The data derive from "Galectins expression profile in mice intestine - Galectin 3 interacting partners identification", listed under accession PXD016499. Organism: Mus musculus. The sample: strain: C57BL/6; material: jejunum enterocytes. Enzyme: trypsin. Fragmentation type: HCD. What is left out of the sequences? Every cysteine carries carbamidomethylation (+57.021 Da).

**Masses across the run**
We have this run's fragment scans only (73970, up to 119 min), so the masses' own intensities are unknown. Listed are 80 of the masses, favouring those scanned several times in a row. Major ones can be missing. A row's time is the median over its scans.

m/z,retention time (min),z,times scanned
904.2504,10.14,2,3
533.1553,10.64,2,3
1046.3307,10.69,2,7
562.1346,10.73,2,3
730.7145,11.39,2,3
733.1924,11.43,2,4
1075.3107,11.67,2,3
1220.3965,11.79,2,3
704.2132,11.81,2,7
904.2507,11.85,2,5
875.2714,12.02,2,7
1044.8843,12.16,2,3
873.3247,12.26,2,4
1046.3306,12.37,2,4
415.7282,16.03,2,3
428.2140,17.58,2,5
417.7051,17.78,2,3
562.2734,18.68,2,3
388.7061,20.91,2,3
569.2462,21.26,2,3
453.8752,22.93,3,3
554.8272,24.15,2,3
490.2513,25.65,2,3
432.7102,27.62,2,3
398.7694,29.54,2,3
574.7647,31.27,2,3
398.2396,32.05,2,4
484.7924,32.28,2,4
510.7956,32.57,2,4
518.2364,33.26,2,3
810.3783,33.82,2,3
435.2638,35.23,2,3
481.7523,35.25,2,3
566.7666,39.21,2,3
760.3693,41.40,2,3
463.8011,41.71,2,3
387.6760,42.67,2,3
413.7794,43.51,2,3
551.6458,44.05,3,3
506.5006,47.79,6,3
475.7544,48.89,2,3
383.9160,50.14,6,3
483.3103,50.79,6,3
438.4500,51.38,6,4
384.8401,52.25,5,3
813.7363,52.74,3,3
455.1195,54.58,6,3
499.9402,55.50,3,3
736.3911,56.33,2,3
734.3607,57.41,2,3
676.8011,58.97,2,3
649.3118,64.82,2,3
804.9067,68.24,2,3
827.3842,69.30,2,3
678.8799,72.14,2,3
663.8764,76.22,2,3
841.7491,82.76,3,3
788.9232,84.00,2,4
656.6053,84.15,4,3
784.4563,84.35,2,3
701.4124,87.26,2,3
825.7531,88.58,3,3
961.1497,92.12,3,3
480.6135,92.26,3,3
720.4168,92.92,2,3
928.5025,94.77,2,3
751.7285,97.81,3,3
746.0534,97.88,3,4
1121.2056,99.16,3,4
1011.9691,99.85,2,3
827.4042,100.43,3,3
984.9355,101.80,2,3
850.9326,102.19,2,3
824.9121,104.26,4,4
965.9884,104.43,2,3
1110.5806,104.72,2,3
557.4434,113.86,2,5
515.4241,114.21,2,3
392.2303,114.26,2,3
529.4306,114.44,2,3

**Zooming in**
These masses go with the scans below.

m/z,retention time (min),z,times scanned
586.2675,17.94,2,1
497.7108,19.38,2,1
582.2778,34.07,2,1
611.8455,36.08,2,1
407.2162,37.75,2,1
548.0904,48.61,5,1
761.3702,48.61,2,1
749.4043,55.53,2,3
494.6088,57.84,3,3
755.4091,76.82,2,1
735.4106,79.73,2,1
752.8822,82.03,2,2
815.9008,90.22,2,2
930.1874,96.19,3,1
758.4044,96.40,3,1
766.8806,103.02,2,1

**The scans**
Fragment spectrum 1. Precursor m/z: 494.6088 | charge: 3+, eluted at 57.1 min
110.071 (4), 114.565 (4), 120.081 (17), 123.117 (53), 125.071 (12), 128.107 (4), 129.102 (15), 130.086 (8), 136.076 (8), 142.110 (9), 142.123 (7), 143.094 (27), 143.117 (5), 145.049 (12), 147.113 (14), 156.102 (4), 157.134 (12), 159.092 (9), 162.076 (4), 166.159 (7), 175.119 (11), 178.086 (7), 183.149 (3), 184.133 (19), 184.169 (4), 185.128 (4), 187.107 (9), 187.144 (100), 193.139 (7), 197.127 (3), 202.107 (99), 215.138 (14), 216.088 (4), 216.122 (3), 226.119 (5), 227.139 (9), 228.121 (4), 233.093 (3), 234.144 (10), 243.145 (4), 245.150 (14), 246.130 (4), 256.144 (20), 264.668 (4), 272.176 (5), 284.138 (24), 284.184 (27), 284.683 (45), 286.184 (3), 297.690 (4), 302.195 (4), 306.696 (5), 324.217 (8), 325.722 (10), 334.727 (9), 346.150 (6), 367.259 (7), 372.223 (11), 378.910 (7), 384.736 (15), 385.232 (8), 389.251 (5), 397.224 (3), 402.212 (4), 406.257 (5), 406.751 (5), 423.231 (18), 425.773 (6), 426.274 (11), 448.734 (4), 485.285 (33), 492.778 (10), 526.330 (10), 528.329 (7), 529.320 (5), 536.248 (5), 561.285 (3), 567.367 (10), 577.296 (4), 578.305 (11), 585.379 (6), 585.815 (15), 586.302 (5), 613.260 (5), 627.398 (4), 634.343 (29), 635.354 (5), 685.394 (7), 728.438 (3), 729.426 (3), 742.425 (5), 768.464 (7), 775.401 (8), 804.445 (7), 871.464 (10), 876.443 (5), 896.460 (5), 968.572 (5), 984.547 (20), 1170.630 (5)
Ranking:
1. TIPWLEDRVPQK | 0.98
Ions assigned: 147.113 -> y1 +K; 372.223 -> y3 +PQ; 627.398 -> y5 +RV; 742.425 -> y6 +D; 871.464 -> y7 +E; 984.547 -> y8 +L; 492.778 -> y8^2; 1170.630 -> y9 +W; 585.815 -> y9^2; 634.343 -> y10^2 +P; 423.231 -> y10^3; 215.138 -> b2 +TI; 129.102 -> y1-H2O; 130.086 -> y1-NH3; 197.127 -> b2-H2O; 187.144 -> a2; 397.224 -> internal-IPW; 159.092 -> imm. W

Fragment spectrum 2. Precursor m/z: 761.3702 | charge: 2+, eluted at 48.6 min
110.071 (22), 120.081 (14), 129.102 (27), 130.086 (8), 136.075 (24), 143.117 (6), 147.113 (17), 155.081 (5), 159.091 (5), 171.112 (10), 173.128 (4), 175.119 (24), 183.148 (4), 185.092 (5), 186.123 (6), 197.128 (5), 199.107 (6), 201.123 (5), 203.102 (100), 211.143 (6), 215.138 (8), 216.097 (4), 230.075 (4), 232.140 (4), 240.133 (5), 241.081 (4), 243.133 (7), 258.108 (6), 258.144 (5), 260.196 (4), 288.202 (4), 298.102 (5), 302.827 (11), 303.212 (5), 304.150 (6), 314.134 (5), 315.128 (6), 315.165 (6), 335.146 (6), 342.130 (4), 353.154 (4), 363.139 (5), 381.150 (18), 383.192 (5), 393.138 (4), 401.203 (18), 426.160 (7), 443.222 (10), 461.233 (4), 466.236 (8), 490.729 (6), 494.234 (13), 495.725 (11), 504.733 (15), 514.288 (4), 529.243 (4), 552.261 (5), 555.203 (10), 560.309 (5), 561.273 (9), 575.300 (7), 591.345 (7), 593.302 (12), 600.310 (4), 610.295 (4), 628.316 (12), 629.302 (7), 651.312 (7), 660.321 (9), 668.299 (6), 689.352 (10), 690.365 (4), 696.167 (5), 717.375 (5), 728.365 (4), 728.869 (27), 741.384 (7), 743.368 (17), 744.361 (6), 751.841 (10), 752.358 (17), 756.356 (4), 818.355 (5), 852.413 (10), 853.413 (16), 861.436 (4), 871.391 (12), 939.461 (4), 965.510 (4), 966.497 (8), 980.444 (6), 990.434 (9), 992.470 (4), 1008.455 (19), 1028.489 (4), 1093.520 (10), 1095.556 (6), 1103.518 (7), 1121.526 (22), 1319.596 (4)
Ranking:
1. EGGHIVYDHLPTPS | 0.99
Ions assigned: 203.102 -> y2 +PS; 304.150 -> y3 +T; 401.203 -> y4 +P; 514.288 -> y5 +L; 1028.489 -> y9; 381.150 -> b4; 494.234 -> b5 +I; 593.302 -> b6 +V; 756.356 -> b7 +Y; 871.391 -> b8 +D; 1008.455 -> b9 +H; 504.733 -> b9^2; 1121.526 -> b10 +L; 561.273 -> b10^2; 660.321 -> b12^2 +PT; 185.092 -> y2-H2O; 383.192 -> y4-H2O; 363.139 -> b4-H2O; 575.300 -> b6-H2O; 990.434 -> b9-H2O; 495.725 -> b9-H2O^2; 1103.518 -> b10-H2O; 552.261 -> b10-H2O^2; 651.312 -> b12-H2O^2; 216.097 -> a3; 353.154 -> a4; 466.236 -> a5; 752.358 -> p-H2O^2; 171.112 -> internal-PT-CO; 183.148 -> internal-LP-CO; 199.107 -> internal-PT; 211.143 -> internal-LP; 529.243 -> internal-YDHL; 110.071 -> imm. H; 136.075 -> imm. Y

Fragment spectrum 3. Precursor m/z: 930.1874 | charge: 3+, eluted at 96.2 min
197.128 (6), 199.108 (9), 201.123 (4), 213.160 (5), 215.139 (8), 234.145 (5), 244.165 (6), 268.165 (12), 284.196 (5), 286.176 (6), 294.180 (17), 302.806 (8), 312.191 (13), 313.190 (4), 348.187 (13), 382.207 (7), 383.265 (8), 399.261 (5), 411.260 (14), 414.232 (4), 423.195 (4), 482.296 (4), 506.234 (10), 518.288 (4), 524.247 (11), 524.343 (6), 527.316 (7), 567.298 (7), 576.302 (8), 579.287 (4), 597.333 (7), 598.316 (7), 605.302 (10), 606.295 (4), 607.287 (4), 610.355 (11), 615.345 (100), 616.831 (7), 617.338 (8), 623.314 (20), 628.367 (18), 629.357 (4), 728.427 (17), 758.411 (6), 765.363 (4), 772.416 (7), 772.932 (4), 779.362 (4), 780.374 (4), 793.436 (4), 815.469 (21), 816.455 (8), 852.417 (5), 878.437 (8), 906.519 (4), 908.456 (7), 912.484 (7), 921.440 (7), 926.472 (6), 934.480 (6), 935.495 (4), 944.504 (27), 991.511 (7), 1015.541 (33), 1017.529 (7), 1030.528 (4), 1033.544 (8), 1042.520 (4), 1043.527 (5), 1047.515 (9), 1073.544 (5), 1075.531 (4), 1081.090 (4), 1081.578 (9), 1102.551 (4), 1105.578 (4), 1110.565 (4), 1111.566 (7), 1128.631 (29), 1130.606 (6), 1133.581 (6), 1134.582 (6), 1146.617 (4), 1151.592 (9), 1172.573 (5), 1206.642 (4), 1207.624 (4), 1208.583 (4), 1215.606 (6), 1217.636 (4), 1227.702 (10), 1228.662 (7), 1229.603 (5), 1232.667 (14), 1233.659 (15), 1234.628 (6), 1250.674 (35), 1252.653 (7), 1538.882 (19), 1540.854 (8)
Ranking:
1. LTALQTPPNNTVPTLVLAESLPGLNSK | 0.99
Ions assigned: 234.145 -> y2 +SK; 348.187 -> y3 +N; 518.288 -> y5 +GL; 615.345 -> y6 +P; 728.427 -> y7 +L; 815.469 -> y8 +S; 944.504 -> y9 +E; 1015.541 -> y10 +A; 1128.631 -> y11 +L; 1227.702 -> y12 +V; 1538.882 -> y15 +PTL; 1081.090 -> y21^2; 215.139 -> b2 +LT; 286.176 -> b3 +A; 399.261 -> b4 +L; 527.316 -> b5 +Q; 628.367 -> b6 +T; 1151.592 -> b11; 1250.674 -> b12 +V; 597.333 -> y6-H2O; 598.316 -> y6-NH3; 197.128 -> b2-H2O; 268.165 -> b3-H2O; 610.355 -> b6-H2O; 1033.544 -> b10-NH3; 1133.581 -> b11-H2O; 1134.582 -> b11-NH3; 1232.667 -> b12-H2O; 1233.659 -> b12-NH3; 199.108 -> internal-TP; 201.123 -> internal-TV; 213.160 -> internal-LV; 284.196 -> internal-VLA; 294.180 -> internal-PTL-H2O; 312.191 -> internal-PTL; 382.207 -> internal-PGLN; 411.260 -> internal-VPTL; 414.232 -> internal-TALQ; 524.247 -> internal-PPNNT; 524.343 -> internal-PTLVL; 623.314 -> internal-PPNNTV

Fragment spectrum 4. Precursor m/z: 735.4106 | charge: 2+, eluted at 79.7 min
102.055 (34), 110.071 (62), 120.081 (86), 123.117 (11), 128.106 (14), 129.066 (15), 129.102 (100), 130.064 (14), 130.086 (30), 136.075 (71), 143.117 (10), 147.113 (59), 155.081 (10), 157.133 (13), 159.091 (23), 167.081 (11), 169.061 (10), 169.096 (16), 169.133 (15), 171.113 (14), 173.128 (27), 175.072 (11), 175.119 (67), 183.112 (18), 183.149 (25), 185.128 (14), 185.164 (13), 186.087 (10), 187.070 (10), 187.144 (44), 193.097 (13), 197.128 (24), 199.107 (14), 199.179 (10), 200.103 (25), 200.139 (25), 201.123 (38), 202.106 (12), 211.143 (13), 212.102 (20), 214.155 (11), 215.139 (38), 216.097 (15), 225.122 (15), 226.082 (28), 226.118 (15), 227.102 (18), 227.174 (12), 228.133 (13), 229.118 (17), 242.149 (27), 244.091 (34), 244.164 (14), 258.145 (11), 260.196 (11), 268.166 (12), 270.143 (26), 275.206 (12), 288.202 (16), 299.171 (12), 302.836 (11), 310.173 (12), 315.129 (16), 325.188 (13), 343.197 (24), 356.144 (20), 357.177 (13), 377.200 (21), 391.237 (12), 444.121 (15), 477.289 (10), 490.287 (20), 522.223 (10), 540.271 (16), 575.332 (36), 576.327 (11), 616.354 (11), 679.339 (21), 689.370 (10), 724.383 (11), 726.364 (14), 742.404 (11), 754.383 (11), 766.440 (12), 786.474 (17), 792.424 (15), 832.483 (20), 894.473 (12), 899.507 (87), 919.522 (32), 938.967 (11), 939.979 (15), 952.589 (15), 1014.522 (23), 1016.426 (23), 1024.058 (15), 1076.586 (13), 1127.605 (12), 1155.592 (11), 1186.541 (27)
Ranking:
1. TLQLDPNIPGVFR | 0.80
Ions assigned: 175.119 -> y1 +R; 575.332 -> y5; 899.507 -> y8 +PNI; 215.139 -> b2 +TL; 343.197 -> b3 +Q; 197.128 -> b2-H2O; 325.188 -> b3-H2O; 187.144 -> a2; 268.166 -> internal-IPG; 357.177 -> internal-QLD; 120.081 -> imm. F

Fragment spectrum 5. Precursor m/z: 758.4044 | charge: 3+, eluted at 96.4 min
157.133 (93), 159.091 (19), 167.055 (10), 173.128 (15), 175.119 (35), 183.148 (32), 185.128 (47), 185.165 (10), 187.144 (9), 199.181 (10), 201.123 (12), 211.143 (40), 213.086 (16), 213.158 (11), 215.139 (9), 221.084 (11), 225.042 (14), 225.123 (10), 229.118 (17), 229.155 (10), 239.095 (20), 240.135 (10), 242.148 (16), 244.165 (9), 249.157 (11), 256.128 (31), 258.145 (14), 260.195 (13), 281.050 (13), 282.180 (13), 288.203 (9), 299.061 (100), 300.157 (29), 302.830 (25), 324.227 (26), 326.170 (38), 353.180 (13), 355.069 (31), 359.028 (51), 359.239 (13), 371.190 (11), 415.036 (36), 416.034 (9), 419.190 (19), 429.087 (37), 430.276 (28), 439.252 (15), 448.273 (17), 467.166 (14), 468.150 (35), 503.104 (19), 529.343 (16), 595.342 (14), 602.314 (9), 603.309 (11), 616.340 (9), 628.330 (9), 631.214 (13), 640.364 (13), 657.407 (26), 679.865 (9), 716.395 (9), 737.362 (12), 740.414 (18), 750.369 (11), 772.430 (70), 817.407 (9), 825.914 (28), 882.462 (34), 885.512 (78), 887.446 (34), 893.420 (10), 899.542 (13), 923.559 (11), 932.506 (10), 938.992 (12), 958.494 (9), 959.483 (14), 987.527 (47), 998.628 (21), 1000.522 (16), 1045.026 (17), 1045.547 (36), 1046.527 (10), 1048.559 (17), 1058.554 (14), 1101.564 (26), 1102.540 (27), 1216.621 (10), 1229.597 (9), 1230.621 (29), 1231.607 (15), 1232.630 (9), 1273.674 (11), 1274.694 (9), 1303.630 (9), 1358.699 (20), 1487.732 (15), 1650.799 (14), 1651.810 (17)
Ranking:
1. ALDPLLYEKETLEYFSTLK | 0.99
Ions assigned: 260.195 -> y2 +LK; 448.273 -> y4 +ST; 595.342 -> y5 +F; 887.446 -> y7 +EY; 1000.522 -> y8 +L; 1101.564 -> y9 +T; 1230.621 -> y10 +E; 1358.699 -> y11 +K; 679.865 -> y11^2; 1487.732 -> y12 +E; 1650.799 -> y13 +Y; 825.914 -> y13^2; 882.462 -> y14^2 +L; 938.992 -> y15^2 +L; 987.527 -> y16^2 +P; 1045.026 -> y17^2 +D; 185.128 -> b2 +AL; 300.157 -> b3 +D; 1273.674 -> b11; 371.190 -> y6-NH3^2; 817.407 -> y13-NH3^2; 628.330 -> b11-H2O^2; 157.133 -> a2; 324.227 -> internal-PLL; 326.170 -> internal-LDP; 439.252 -> internal-LDPL; 1651.810 -> y13 13C

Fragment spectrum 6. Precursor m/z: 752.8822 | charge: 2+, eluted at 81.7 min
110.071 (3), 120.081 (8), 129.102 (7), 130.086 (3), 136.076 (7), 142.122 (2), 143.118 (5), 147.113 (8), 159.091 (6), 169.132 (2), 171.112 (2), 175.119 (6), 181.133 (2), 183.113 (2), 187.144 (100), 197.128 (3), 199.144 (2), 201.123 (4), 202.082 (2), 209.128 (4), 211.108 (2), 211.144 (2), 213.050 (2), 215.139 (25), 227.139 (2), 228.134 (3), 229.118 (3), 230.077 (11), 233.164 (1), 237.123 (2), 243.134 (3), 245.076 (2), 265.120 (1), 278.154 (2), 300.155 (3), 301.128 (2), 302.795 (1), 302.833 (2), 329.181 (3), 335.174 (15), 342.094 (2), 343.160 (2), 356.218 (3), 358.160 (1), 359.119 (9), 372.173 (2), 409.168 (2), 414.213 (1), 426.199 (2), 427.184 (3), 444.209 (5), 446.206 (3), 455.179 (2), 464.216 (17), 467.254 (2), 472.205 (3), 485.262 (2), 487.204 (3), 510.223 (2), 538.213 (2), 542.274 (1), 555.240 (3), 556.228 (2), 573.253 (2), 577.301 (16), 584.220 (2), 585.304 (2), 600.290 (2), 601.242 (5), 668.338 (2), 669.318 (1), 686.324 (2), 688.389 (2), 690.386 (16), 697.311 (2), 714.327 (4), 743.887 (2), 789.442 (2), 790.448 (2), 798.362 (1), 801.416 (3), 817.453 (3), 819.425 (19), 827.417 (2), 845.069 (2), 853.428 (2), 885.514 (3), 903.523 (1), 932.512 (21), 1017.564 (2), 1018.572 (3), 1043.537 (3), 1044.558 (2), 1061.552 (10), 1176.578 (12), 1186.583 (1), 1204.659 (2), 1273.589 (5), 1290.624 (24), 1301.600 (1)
Ranking:
1. TLNDELEIIEGMK | 0.99
Ions assigned: 147.113 -> y1 +K; 278.154 -> y2 +M; 335.174 -> y3 +G; 464.216 -> y4 +E; 577.301 -> y5 +I; 690.386 -> y6 +I; 819.425 -> y7 +E; 932.512 -> y8 +L; 1061.552 -> y9 +E; 1176.578 -> y10 +D; 1290.624 -> y11 +N; 215.139 -> b2 +TL; 329.181 -> b3 +N; 444.209 -> b4 +D; 573.253 -> b5 +E; 129.102 -> y1-H2O; 130.086 -> y1-NH3; 446.206 -> y4-H2O; 801.416 -> y7-H2O; 1043.537 -> y9-H2O; 1273.589 -> y11-NH3; 197.128 -> b2-H2O; 426.199 -> b4-H2O; 427.184 -> b4-NH3; 555.240 -> b5-H2O; 556.228 -> b5-NH3; 187.144 -> a2; 202.082 -> internal-ND-CO; 228.134 -> internal-LN; 230.077 -> internal-ND; 243.134 -> internal-EL; 245.076 -> internal-DE; 300.155 -> internal-IEG; 343.160 -> internal-LND; 356.218 -> internal-LEI; 358.160 -> internal-DEL; 359.119 -> internal-NDE; 372.173 -> internal-ELE; 472.205 -> internal-LNDE; 485.262 -> internal-ELEI; 487.204 -> internal-DELE

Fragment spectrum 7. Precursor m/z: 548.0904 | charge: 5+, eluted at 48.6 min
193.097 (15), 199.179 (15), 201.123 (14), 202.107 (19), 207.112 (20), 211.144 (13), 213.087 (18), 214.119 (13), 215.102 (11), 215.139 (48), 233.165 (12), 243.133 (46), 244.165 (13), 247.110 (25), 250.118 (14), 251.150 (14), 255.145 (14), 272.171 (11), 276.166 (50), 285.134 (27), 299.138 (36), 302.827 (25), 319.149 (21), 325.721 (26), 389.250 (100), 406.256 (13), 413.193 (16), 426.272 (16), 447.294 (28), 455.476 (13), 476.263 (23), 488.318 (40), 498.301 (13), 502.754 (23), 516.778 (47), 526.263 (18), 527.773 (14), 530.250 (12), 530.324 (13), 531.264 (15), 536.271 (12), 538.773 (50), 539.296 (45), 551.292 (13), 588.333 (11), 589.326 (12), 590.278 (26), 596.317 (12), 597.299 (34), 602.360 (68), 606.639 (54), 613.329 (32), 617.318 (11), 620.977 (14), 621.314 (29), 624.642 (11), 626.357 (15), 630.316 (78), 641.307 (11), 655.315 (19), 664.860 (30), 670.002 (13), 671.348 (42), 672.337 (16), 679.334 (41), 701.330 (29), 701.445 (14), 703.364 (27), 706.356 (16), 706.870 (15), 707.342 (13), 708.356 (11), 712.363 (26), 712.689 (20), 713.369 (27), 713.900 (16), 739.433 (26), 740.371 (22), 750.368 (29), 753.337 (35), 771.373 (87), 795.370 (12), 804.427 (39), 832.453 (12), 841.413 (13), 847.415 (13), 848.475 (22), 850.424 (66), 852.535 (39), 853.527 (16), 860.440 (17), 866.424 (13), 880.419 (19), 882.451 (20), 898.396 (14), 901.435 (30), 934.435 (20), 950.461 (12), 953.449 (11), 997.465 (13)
Ranking:
1. HFQLEQDKPKEQTAHAFVNVLTR | 0.99
Ions assigned: 276.166 -> y2 +TR; 389.250 -> y3 +L; 488.318 -> y4 +V; 602.360 -> y5 +N; 285.134 -> b2 +HF; 413.193 -> b3 +Q; 655.315 -> b5 +LE; 898.396 -> b7 +QD; 606.639 -> b15^3; 630.316 -> b16^3 +A; 679.334 -> b17^3 +F; 712.363 -> b18^3 +V; 750.368 -> b19^3 +N; 617.318 -> b10-H2O^2; 426.272 -> internal-VNVL
Apparently also in the isolation window: NYLHYSLYDQAEK, 3+, precursor 548.60. Ions: 590.278 -> y5; 753.337 -> y6; 866.424 -> y7; 953.449 -> y8

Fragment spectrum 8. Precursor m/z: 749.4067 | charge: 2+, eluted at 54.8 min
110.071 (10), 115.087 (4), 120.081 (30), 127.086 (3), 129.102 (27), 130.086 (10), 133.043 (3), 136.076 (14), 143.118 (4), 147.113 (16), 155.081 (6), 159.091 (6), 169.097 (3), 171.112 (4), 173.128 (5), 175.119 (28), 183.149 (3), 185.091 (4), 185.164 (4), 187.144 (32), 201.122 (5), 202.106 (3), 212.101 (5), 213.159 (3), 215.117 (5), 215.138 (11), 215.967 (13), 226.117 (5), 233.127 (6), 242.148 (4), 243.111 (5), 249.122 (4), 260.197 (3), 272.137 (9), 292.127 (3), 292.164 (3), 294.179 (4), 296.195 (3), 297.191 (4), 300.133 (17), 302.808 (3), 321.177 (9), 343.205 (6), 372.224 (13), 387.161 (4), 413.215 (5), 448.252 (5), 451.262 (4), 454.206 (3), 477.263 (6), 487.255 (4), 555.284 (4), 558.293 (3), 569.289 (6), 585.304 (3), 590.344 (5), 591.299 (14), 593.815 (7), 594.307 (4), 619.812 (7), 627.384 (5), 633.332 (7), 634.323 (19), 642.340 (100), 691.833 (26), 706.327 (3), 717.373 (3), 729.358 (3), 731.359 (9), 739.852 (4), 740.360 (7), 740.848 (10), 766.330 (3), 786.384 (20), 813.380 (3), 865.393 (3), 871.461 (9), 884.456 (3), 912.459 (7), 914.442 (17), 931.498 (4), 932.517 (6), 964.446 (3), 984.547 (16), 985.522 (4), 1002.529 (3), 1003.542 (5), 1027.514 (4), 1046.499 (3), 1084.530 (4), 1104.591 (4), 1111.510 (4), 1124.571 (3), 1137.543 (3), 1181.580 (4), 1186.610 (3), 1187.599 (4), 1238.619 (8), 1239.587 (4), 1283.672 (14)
Compared with scan 1, this peptide measures about 15.99 Da heavier. The peaks in common include that scan's b2, y1, y3, y7 and y8. Shifted by that mass, divided by the ion's charge: that scan's y9 to 1186.610, y9^2 to 593.815, y10^2 to 642.340.
Ranking:
1. TIPW[+15.9949]LEDRVPQK | 0.75
Ions assigned: 147.113 -> y1 +K; 372.224 -> y3 +PQ; 871.461 -> y7; 984.547 -> y8 +L; 1186.610 -> y9 +W[+15.9949]; 593.815 -> y9^2; 1283.672 -> y10 +P; 642.340 -> y10^2; 215.138 -> b2 +TI; 1027.514 -> b8; 129.102 -> y1-H2O; 130.086 -> y1-NH3; 585.304 -> y9-NH3^2; 633.332 -> y10-H2O^2; 294.179 -> b3-H2O; 555.284 -> b9-NH3^2; 187.144 -> a2; 413.215 -> internal-IPW[+15.9949]; 159.091 -> imm. W

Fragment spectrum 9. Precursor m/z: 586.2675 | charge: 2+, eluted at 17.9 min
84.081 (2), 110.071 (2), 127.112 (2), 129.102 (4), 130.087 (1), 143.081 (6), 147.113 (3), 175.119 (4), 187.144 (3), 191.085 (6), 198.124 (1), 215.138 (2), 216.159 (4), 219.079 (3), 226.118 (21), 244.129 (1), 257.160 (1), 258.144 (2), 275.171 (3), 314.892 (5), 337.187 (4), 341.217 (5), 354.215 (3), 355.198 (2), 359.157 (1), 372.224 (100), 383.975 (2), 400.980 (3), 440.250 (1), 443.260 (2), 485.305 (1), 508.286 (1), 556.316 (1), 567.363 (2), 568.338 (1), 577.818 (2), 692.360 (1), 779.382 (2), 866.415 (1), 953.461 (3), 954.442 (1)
Ranking:
1. SMSSSSSASAAAK | 0.90
Ions assigned: 147.113 -> y1 +K; 692.360 -> y8; 779.382 -> y9 +S; 866.415 -> y10 +S; 953.461 -> y11 +S; 219.079 -> b2 +SM; 129.102 -> y1-H2O; 130.087 -> y1-NH3; 191.085 -> a2; 84.081 -> imm. K-NH3

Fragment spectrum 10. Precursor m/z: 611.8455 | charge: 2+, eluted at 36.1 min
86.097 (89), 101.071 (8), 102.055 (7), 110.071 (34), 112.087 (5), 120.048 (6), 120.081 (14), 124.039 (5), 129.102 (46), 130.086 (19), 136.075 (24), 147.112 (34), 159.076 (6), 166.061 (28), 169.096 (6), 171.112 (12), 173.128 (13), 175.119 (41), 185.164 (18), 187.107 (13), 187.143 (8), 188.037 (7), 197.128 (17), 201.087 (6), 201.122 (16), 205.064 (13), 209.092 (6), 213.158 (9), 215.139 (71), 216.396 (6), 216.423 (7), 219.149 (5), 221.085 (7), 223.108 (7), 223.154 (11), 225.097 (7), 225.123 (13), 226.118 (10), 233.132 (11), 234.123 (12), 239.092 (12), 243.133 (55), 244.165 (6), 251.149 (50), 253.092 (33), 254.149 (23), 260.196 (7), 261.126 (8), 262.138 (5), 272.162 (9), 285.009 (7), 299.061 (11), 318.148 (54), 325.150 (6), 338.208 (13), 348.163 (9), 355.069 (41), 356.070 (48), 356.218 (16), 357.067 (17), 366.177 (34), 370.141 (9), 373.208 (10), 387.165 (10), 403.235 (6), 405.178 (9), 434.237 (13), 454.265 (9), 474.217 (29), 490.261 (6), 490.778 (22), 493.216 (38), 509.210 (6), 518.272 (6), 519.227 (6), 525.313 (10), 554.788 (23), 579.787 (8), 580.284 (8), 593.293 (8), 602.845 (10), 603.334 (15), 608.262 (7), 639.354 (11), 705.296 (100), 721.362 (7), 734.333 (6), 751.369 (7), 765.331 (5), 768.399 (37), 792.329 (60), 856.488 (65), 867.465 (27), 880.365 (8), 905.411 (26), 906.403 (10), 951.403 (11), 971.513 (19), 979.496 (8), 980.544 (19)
Ranking:
1. ELLVENHQLK | 0.99
Ions assigned: 147.112 -> y1 +K; 260.196 -> y2 +L; 525.313 -> y4 +HQ; 639.354 -> y5 +N; 768.399 -> y6 +E; 867.465 -> y7 +V; 434.237 -> y7^2; 980.544 -> y8 +L; 490.778 -> y8^2; 243.133 -> b2 +EL; 356.218 -> b3 +L; 129.102 -> y1-H2O; 130.086 -> y1-NH3; 751.369 -> y6-NH3; 225.123 -> b2-H2O; 338.208 -> b3-H2O; 102.055 -> a1; 215.139 -> a2; 509.210 -> internal-ENHQ; 86.097 -> imm. L/I; 101.071 -> imm. Q; 110.071 -> imm. H

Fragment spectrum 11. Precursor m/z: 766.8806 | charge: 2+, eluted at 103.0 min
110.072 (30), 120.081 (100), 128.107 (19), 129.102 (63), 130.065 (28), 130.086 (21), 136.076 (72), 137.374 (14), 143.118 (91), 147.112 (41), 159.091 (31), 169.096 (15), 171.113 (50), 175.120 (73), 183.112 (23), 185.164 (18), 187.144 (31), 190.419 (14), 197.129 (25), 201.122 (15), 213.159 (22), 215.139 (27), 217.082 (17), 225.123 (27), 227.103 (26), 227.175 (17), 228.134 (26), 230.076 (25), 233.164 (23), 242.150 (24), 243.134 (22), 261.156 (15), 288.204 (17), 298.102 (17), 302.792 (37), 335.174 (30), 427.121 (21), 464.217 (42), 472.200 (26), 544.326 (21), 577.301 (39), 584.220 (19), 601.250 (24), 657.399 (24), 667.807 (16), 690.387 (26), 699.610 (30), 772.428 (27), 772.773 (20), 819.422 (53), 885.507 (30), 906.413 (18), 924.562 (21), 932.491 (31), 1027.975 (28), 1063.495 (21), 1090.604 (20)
Compared with scan 6, this peptide measures about 28.00 Da heavier. Recurring here: that scan's y1, y3, y4, y5, y6 and y7. Moved by the same mass: scan 6's b2 to 243.134, b4 to 472.200, b5 to 601.250.
Ranking:
1. [+27.9949]-TLNDELEIIEGMK | 0.80
2. T[+27.9949]LNDELEIIEGMK | 0.05
The peaks do not settle the modification site.
Ions assigned, assuming the first: 147.112 -> y1 +K; 335.174 -> y3 +GM; 464.217 -> y4 +E; 577.301 -> y5 +I; 690.387 -> y6 +I; 819.422 -> y7 +E; 243.134 -> b2 +[+27.9949]-TL; 472.200 -> b4 +ND; 601.250 -> b5 +E; 129.102 -> y1-H2O; 130.086 -> y1-NH3; 225.123 -> b2-H2O; 584.220 -> b5-NH3; 215.139 -> a2

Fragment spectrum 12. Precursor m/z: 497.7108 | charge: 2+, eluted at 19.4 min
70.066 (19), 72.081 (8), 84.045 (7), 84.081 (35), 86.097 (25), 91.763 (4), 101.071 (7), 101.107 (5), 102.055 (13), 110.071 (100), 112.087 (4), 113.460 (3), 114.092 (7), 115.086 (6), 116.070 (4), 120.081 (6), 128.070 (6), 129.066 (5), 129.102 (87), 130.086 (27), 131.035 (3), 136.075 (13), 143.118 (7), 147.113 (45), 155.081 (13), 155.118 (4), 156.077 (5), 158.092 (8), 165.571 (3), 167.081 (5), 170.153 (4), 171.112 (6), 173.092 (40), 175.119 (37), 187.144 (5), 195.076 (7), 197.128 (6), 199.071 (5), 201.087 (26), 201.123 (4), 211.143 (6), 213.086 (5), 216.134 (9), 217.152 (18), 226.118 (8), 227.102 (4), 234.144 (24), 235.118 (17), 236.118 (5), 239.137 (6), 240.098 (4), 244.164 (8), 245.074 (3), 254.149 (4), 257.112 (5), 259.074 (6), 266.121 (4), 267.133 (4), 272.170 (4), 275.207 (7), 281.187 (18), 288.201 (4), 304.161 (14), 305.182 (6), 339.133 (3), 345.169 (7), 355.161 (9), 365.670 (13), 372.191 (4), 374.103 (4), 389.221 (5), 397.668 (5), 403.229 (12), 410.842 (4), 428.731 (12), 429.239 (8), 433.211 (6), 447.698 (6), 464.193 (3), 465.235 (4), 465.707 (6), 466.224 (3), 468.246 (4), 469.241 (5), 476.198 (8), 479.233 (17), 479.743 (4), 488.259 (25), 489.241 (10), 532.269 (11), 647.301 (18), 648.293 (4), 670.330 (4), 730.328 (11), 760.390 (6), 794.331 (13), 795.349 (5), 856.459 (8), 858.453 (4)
Ranking:
1. AEM[+15.9949]DEVER | 0.99
Ions assigned: 175.119 -> y1 +R; 304.161 -> y2 +E; 403.229 -> y3 +V; 532.269 -> y4 +E; 647.301 -> y5 +D; 794.331 -> y6 +M[+15.9949]; 397.668 -> y6^2; 201.087 -> b2 +AE; 158.092 -> y1-NH3; 365.670 -> y6-CH4SO^2; 173.092 -> a2; 72.081 -> imm. V; 84.045 -> imm. E-H2O; 102.055 -> imm. E; 112.087 -> imm. R-NH3

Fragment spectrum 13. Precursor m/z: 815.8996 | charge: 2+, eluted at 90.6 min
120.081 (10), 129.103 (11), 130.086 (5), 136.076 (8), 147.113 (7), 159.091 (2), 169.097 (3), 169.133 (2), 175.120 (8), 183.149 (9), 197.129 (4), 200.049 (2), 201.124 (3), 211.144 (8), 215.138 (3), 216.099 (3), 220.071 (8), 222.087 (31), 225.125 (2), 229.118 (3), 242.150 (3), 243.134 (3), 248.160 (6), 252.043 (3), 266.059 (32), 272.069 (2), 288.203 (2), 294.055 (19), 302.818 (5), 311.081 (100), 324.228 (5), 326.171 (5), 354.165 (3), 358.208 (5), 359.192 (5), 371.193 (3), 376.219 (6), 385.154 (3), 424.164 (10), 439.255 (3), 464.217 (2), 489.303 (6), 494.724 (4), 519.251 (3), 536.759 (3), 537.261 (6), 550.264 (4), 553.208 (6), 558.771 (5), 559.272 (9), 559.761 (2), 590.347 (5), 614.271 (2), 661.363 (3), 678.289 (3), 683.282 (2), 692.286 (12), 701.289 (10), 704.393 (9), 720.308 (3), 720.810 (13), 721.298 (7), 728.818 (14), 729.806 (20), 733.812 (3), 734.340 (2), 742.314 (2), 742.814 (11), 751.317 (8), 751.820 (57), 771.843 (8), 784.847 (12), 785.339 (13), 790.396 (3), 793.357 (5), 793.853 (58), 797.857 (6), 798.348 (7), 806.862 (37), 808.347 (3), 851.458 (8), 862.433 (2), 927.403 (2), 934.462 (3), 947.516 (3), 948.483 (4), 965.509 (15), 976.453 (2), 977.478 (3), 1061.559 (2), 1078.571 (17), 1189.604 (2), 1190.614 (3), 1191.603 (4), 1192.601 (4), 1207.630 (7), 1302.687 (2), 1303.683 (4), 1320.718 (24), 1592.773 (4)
Ranking: no reliable match

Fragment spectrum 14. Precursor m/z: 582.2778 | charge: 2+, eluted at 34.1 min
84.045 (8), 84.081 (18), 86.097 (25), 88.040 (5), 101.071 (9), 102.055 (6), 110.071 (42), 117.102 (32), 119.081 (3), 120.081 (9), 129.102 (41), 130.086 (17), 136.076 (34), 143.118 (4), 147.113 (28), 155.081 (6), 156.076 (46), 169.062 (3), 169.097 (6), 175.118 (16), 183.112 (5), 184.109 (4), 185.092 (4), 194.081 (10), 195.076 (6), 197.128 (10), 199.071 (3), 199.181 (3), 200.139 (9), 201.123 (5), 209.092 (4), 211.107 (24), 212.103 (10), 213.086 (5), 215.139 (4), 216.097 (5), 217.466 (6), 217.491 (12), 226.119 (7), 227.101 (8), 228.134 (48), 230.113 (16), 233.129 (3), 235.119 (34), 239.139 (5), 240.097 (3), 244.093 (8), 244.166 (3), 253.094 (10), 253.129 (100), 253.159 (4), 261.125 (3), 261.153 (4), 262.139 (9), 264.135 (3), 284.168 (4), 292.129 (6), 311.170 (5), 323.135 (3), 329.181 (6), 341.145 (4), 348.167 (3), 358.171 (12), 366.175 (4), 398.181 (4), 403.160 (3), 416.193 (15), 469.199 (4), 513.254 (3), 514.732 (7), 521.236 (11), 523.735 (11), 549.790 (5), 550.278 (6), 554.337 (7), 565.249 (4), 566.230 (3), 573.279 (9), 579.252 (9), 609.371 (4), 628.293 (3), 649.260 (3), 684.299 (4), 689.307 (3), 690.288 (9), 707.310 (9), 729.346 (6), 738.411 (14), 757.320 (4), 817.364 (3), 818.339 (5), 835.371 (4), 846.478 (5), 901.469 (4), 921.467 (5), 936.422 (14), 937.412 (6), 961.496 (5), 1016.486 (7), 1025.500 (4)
Ranking:
1. VQTQQYYPH | 0.99
Ions assigned: 156.076 -> y1 +H; 253.129 -> y2 +P; 416.193 -> y3 +Y; 579.252 -> y4 +Y; 707.310 -> y5 +Q; 835.371 -> y6 +Q; 936.422 -> y7 +T; 228.134 -> b2 +VQ; 329.181 -> b3 +T; 235.119 -> y2-H2O; 398.181 -> y3-H2O; 690.288 -> y5-NH3; 818.339 -> y6-NH3; 523.735 -> y8-H2O^2; 211.107 -> b2-NH3; 311.170 -> b3-H2O; 200.139 -> a2; 358.171 -> internal-QTQ; 521.236 -> internal-TQQY; 84.045 -> imm. Q-NH3; 101.071 -> imm. Q; 110.071 -> imm. H; 136.076 -> imm. Y

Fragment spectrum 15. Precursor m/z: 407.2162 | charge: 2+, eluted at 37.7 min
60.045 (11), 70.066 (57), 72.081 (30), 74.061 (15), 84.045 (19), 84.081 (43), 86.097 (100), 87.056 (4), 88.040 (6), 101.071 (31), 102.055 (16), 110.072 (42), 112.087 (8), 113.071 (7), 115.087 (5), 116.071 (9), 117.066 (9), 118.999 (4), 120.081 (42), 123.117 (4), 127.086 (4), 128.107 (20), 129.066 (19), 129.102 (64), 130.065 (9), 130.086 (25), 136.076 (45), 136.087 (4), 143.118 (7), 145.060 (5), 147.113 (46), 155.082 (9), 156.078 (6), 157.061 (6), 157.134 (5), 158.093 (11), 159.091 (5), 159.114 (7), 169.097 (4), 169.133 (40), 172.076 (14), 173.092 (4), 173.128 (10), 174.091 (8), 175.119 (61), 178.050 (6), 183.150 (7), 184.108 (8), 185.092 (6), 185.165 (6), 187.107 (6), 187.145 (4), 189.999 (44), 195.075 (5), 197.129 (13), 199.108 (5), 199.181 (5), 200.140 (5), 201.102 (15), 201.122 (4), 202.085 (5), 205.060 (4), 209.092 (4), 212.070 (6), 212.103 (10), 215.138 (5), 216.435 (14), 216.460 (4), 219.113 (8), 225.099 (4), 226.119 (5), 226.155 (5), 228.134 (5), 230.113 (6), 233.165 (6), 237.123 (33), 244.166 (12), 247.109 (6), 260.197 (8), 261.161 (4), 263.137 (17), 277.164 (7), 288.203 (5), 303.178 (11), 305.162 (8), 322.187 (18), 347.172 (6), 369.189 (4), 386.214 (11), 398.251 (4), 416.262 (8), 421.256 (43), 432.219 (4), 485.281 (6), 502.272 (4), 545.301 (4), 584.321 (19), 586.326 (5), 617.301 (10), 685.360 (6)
Ranking:
1. GATYVFR | 0.98
Ions assigned: 175.119 -> y1 +R; 322.187 -> y2 +F; 421.256 -> y3 +V; 584.321 -> y4 +Y; 685.360 -> y5 +T; 129.066 -> b2 +GA; 230.113 -> b3 +T; 158.093 -> y1-NH3; 305.162 -> y2-NH3; 212.103 -> b3-H2O; 101.071 -> a2; 72.081 -> imm. V; 74.061 -> imm. T; 112.087 -> imm. R-NH3; 120.081 -> imm. F; 136.076 -> imm. Y

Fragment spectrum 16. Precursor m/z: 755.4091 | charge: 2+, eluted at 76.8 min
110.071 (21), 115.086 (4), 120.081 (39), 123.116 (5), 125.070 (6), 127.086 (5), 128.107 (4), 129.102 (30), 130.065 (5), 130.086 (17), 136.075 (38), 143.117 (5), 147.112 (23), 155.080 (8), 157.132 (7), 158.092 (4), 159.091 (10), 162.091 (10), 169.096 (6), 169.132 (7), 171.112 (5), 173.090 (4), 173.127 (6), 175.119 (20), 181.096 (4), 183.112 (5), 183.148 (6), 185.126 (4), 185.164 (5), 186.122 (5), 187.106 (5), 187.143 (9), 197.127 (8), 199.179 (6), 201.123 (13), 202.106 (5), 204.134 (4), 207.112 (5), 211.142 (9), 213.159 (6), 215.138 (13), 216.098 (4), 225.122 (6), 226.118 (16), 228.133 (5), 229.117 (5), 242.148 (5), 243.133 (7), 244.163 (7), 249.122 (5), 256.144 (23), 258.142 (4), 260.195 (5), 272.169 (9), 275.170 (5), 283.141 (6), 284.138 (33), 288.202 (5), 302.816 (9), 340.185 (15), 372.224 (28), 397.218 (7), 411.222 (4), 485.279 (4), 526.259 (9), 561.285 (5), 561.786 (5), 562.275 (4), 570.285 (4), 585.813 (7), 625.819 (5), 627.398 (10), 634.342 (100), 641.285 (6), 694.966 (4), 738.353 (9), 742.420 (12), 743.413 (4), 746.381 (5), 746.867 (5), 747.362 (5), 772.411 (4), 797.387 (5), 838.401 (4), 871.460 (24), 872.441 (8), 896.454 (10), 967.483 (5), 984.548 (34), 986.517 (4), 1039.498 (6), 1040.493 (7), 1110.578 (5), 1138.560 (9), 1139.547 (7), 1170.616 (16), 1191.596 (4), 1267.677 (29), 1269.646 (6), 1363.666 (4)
Relative to scan 1, this peptide measures about 28.00 Da heavier. Recurring here: that scan's y3, y5, y6, y7, y8, y9, y9^2 and y10^2. Moved by the same mass: scan 1's b2 to 243.133.
Ranking:
1. [+27.9949]-TIPWLEDRVPQK | 0.75
2. T[+27.9949]IPWLEDRVPQK | 0.15
The peaks do not settle the modification site.
Ions assigned, assuming the first: 147.112 -> y1 +K; 275.170 -> y2 +Q; 372.224 -> y3 +P; 627.398 -> y5 +RV; 742.420 -> y6 +D; 871.460 -> y7 +E; 984.548 -> y8 +L; 1170.616 -> y9 +W; 585.813 -> y9^2; 1267.677 -> y10 +P; 634.342 -> y10^2; 243.133 -> b2 +[+27.9949]-TI; 340.185 -> b3 +P; 526.259 -> b4 +W; 129.102 -> y1-H2O; 130.086 -> y1-NH3; 258.142 -> y2-NH3; 225.122 -> b2-H2O; 561.285 -> b9-NH3^2; 215.138 -> a2; 797.387 -> internal-PWLEDR; 159.091 -> imm. W; 561.786 -> b9-NH3^2 13C

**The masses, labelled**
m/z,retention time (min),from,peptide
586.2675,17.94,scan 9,SMSSSSSASAAAK
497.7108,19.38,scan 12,AEM[+15.9949]DEVER
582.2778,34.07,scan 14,VQTQQYYPH
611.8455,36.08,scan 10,ELLVENHQLK
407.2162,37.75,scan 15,GATYVFR
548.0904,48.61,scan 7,HFQLEQDKPKEQTAHAFVNVLTR
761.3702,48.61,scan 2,EGGHIVYDHLPTPS
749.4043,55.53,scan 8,TIPW[+15.9949]LEDRVPQK (uncertain)
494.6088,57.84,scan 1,TIPWLEDRVPQK
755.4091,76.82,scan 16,[+27.9949]-TIPWLEDRVPQK (site uncertain)
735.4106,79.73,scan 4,TLQLDPNIPGVFR (uncertain)
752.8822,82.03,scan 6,TLNDELEIIEGMK
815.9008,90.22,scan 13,no label
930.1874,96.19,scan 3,LTALQTPPNNTVPTLVLAESLPGLNSK
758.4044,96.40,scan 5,ALDPLLYEKETLEYFSTLK
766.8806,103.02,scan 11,[+27.9949]-TLNDELEIIEGMK (site uncertain)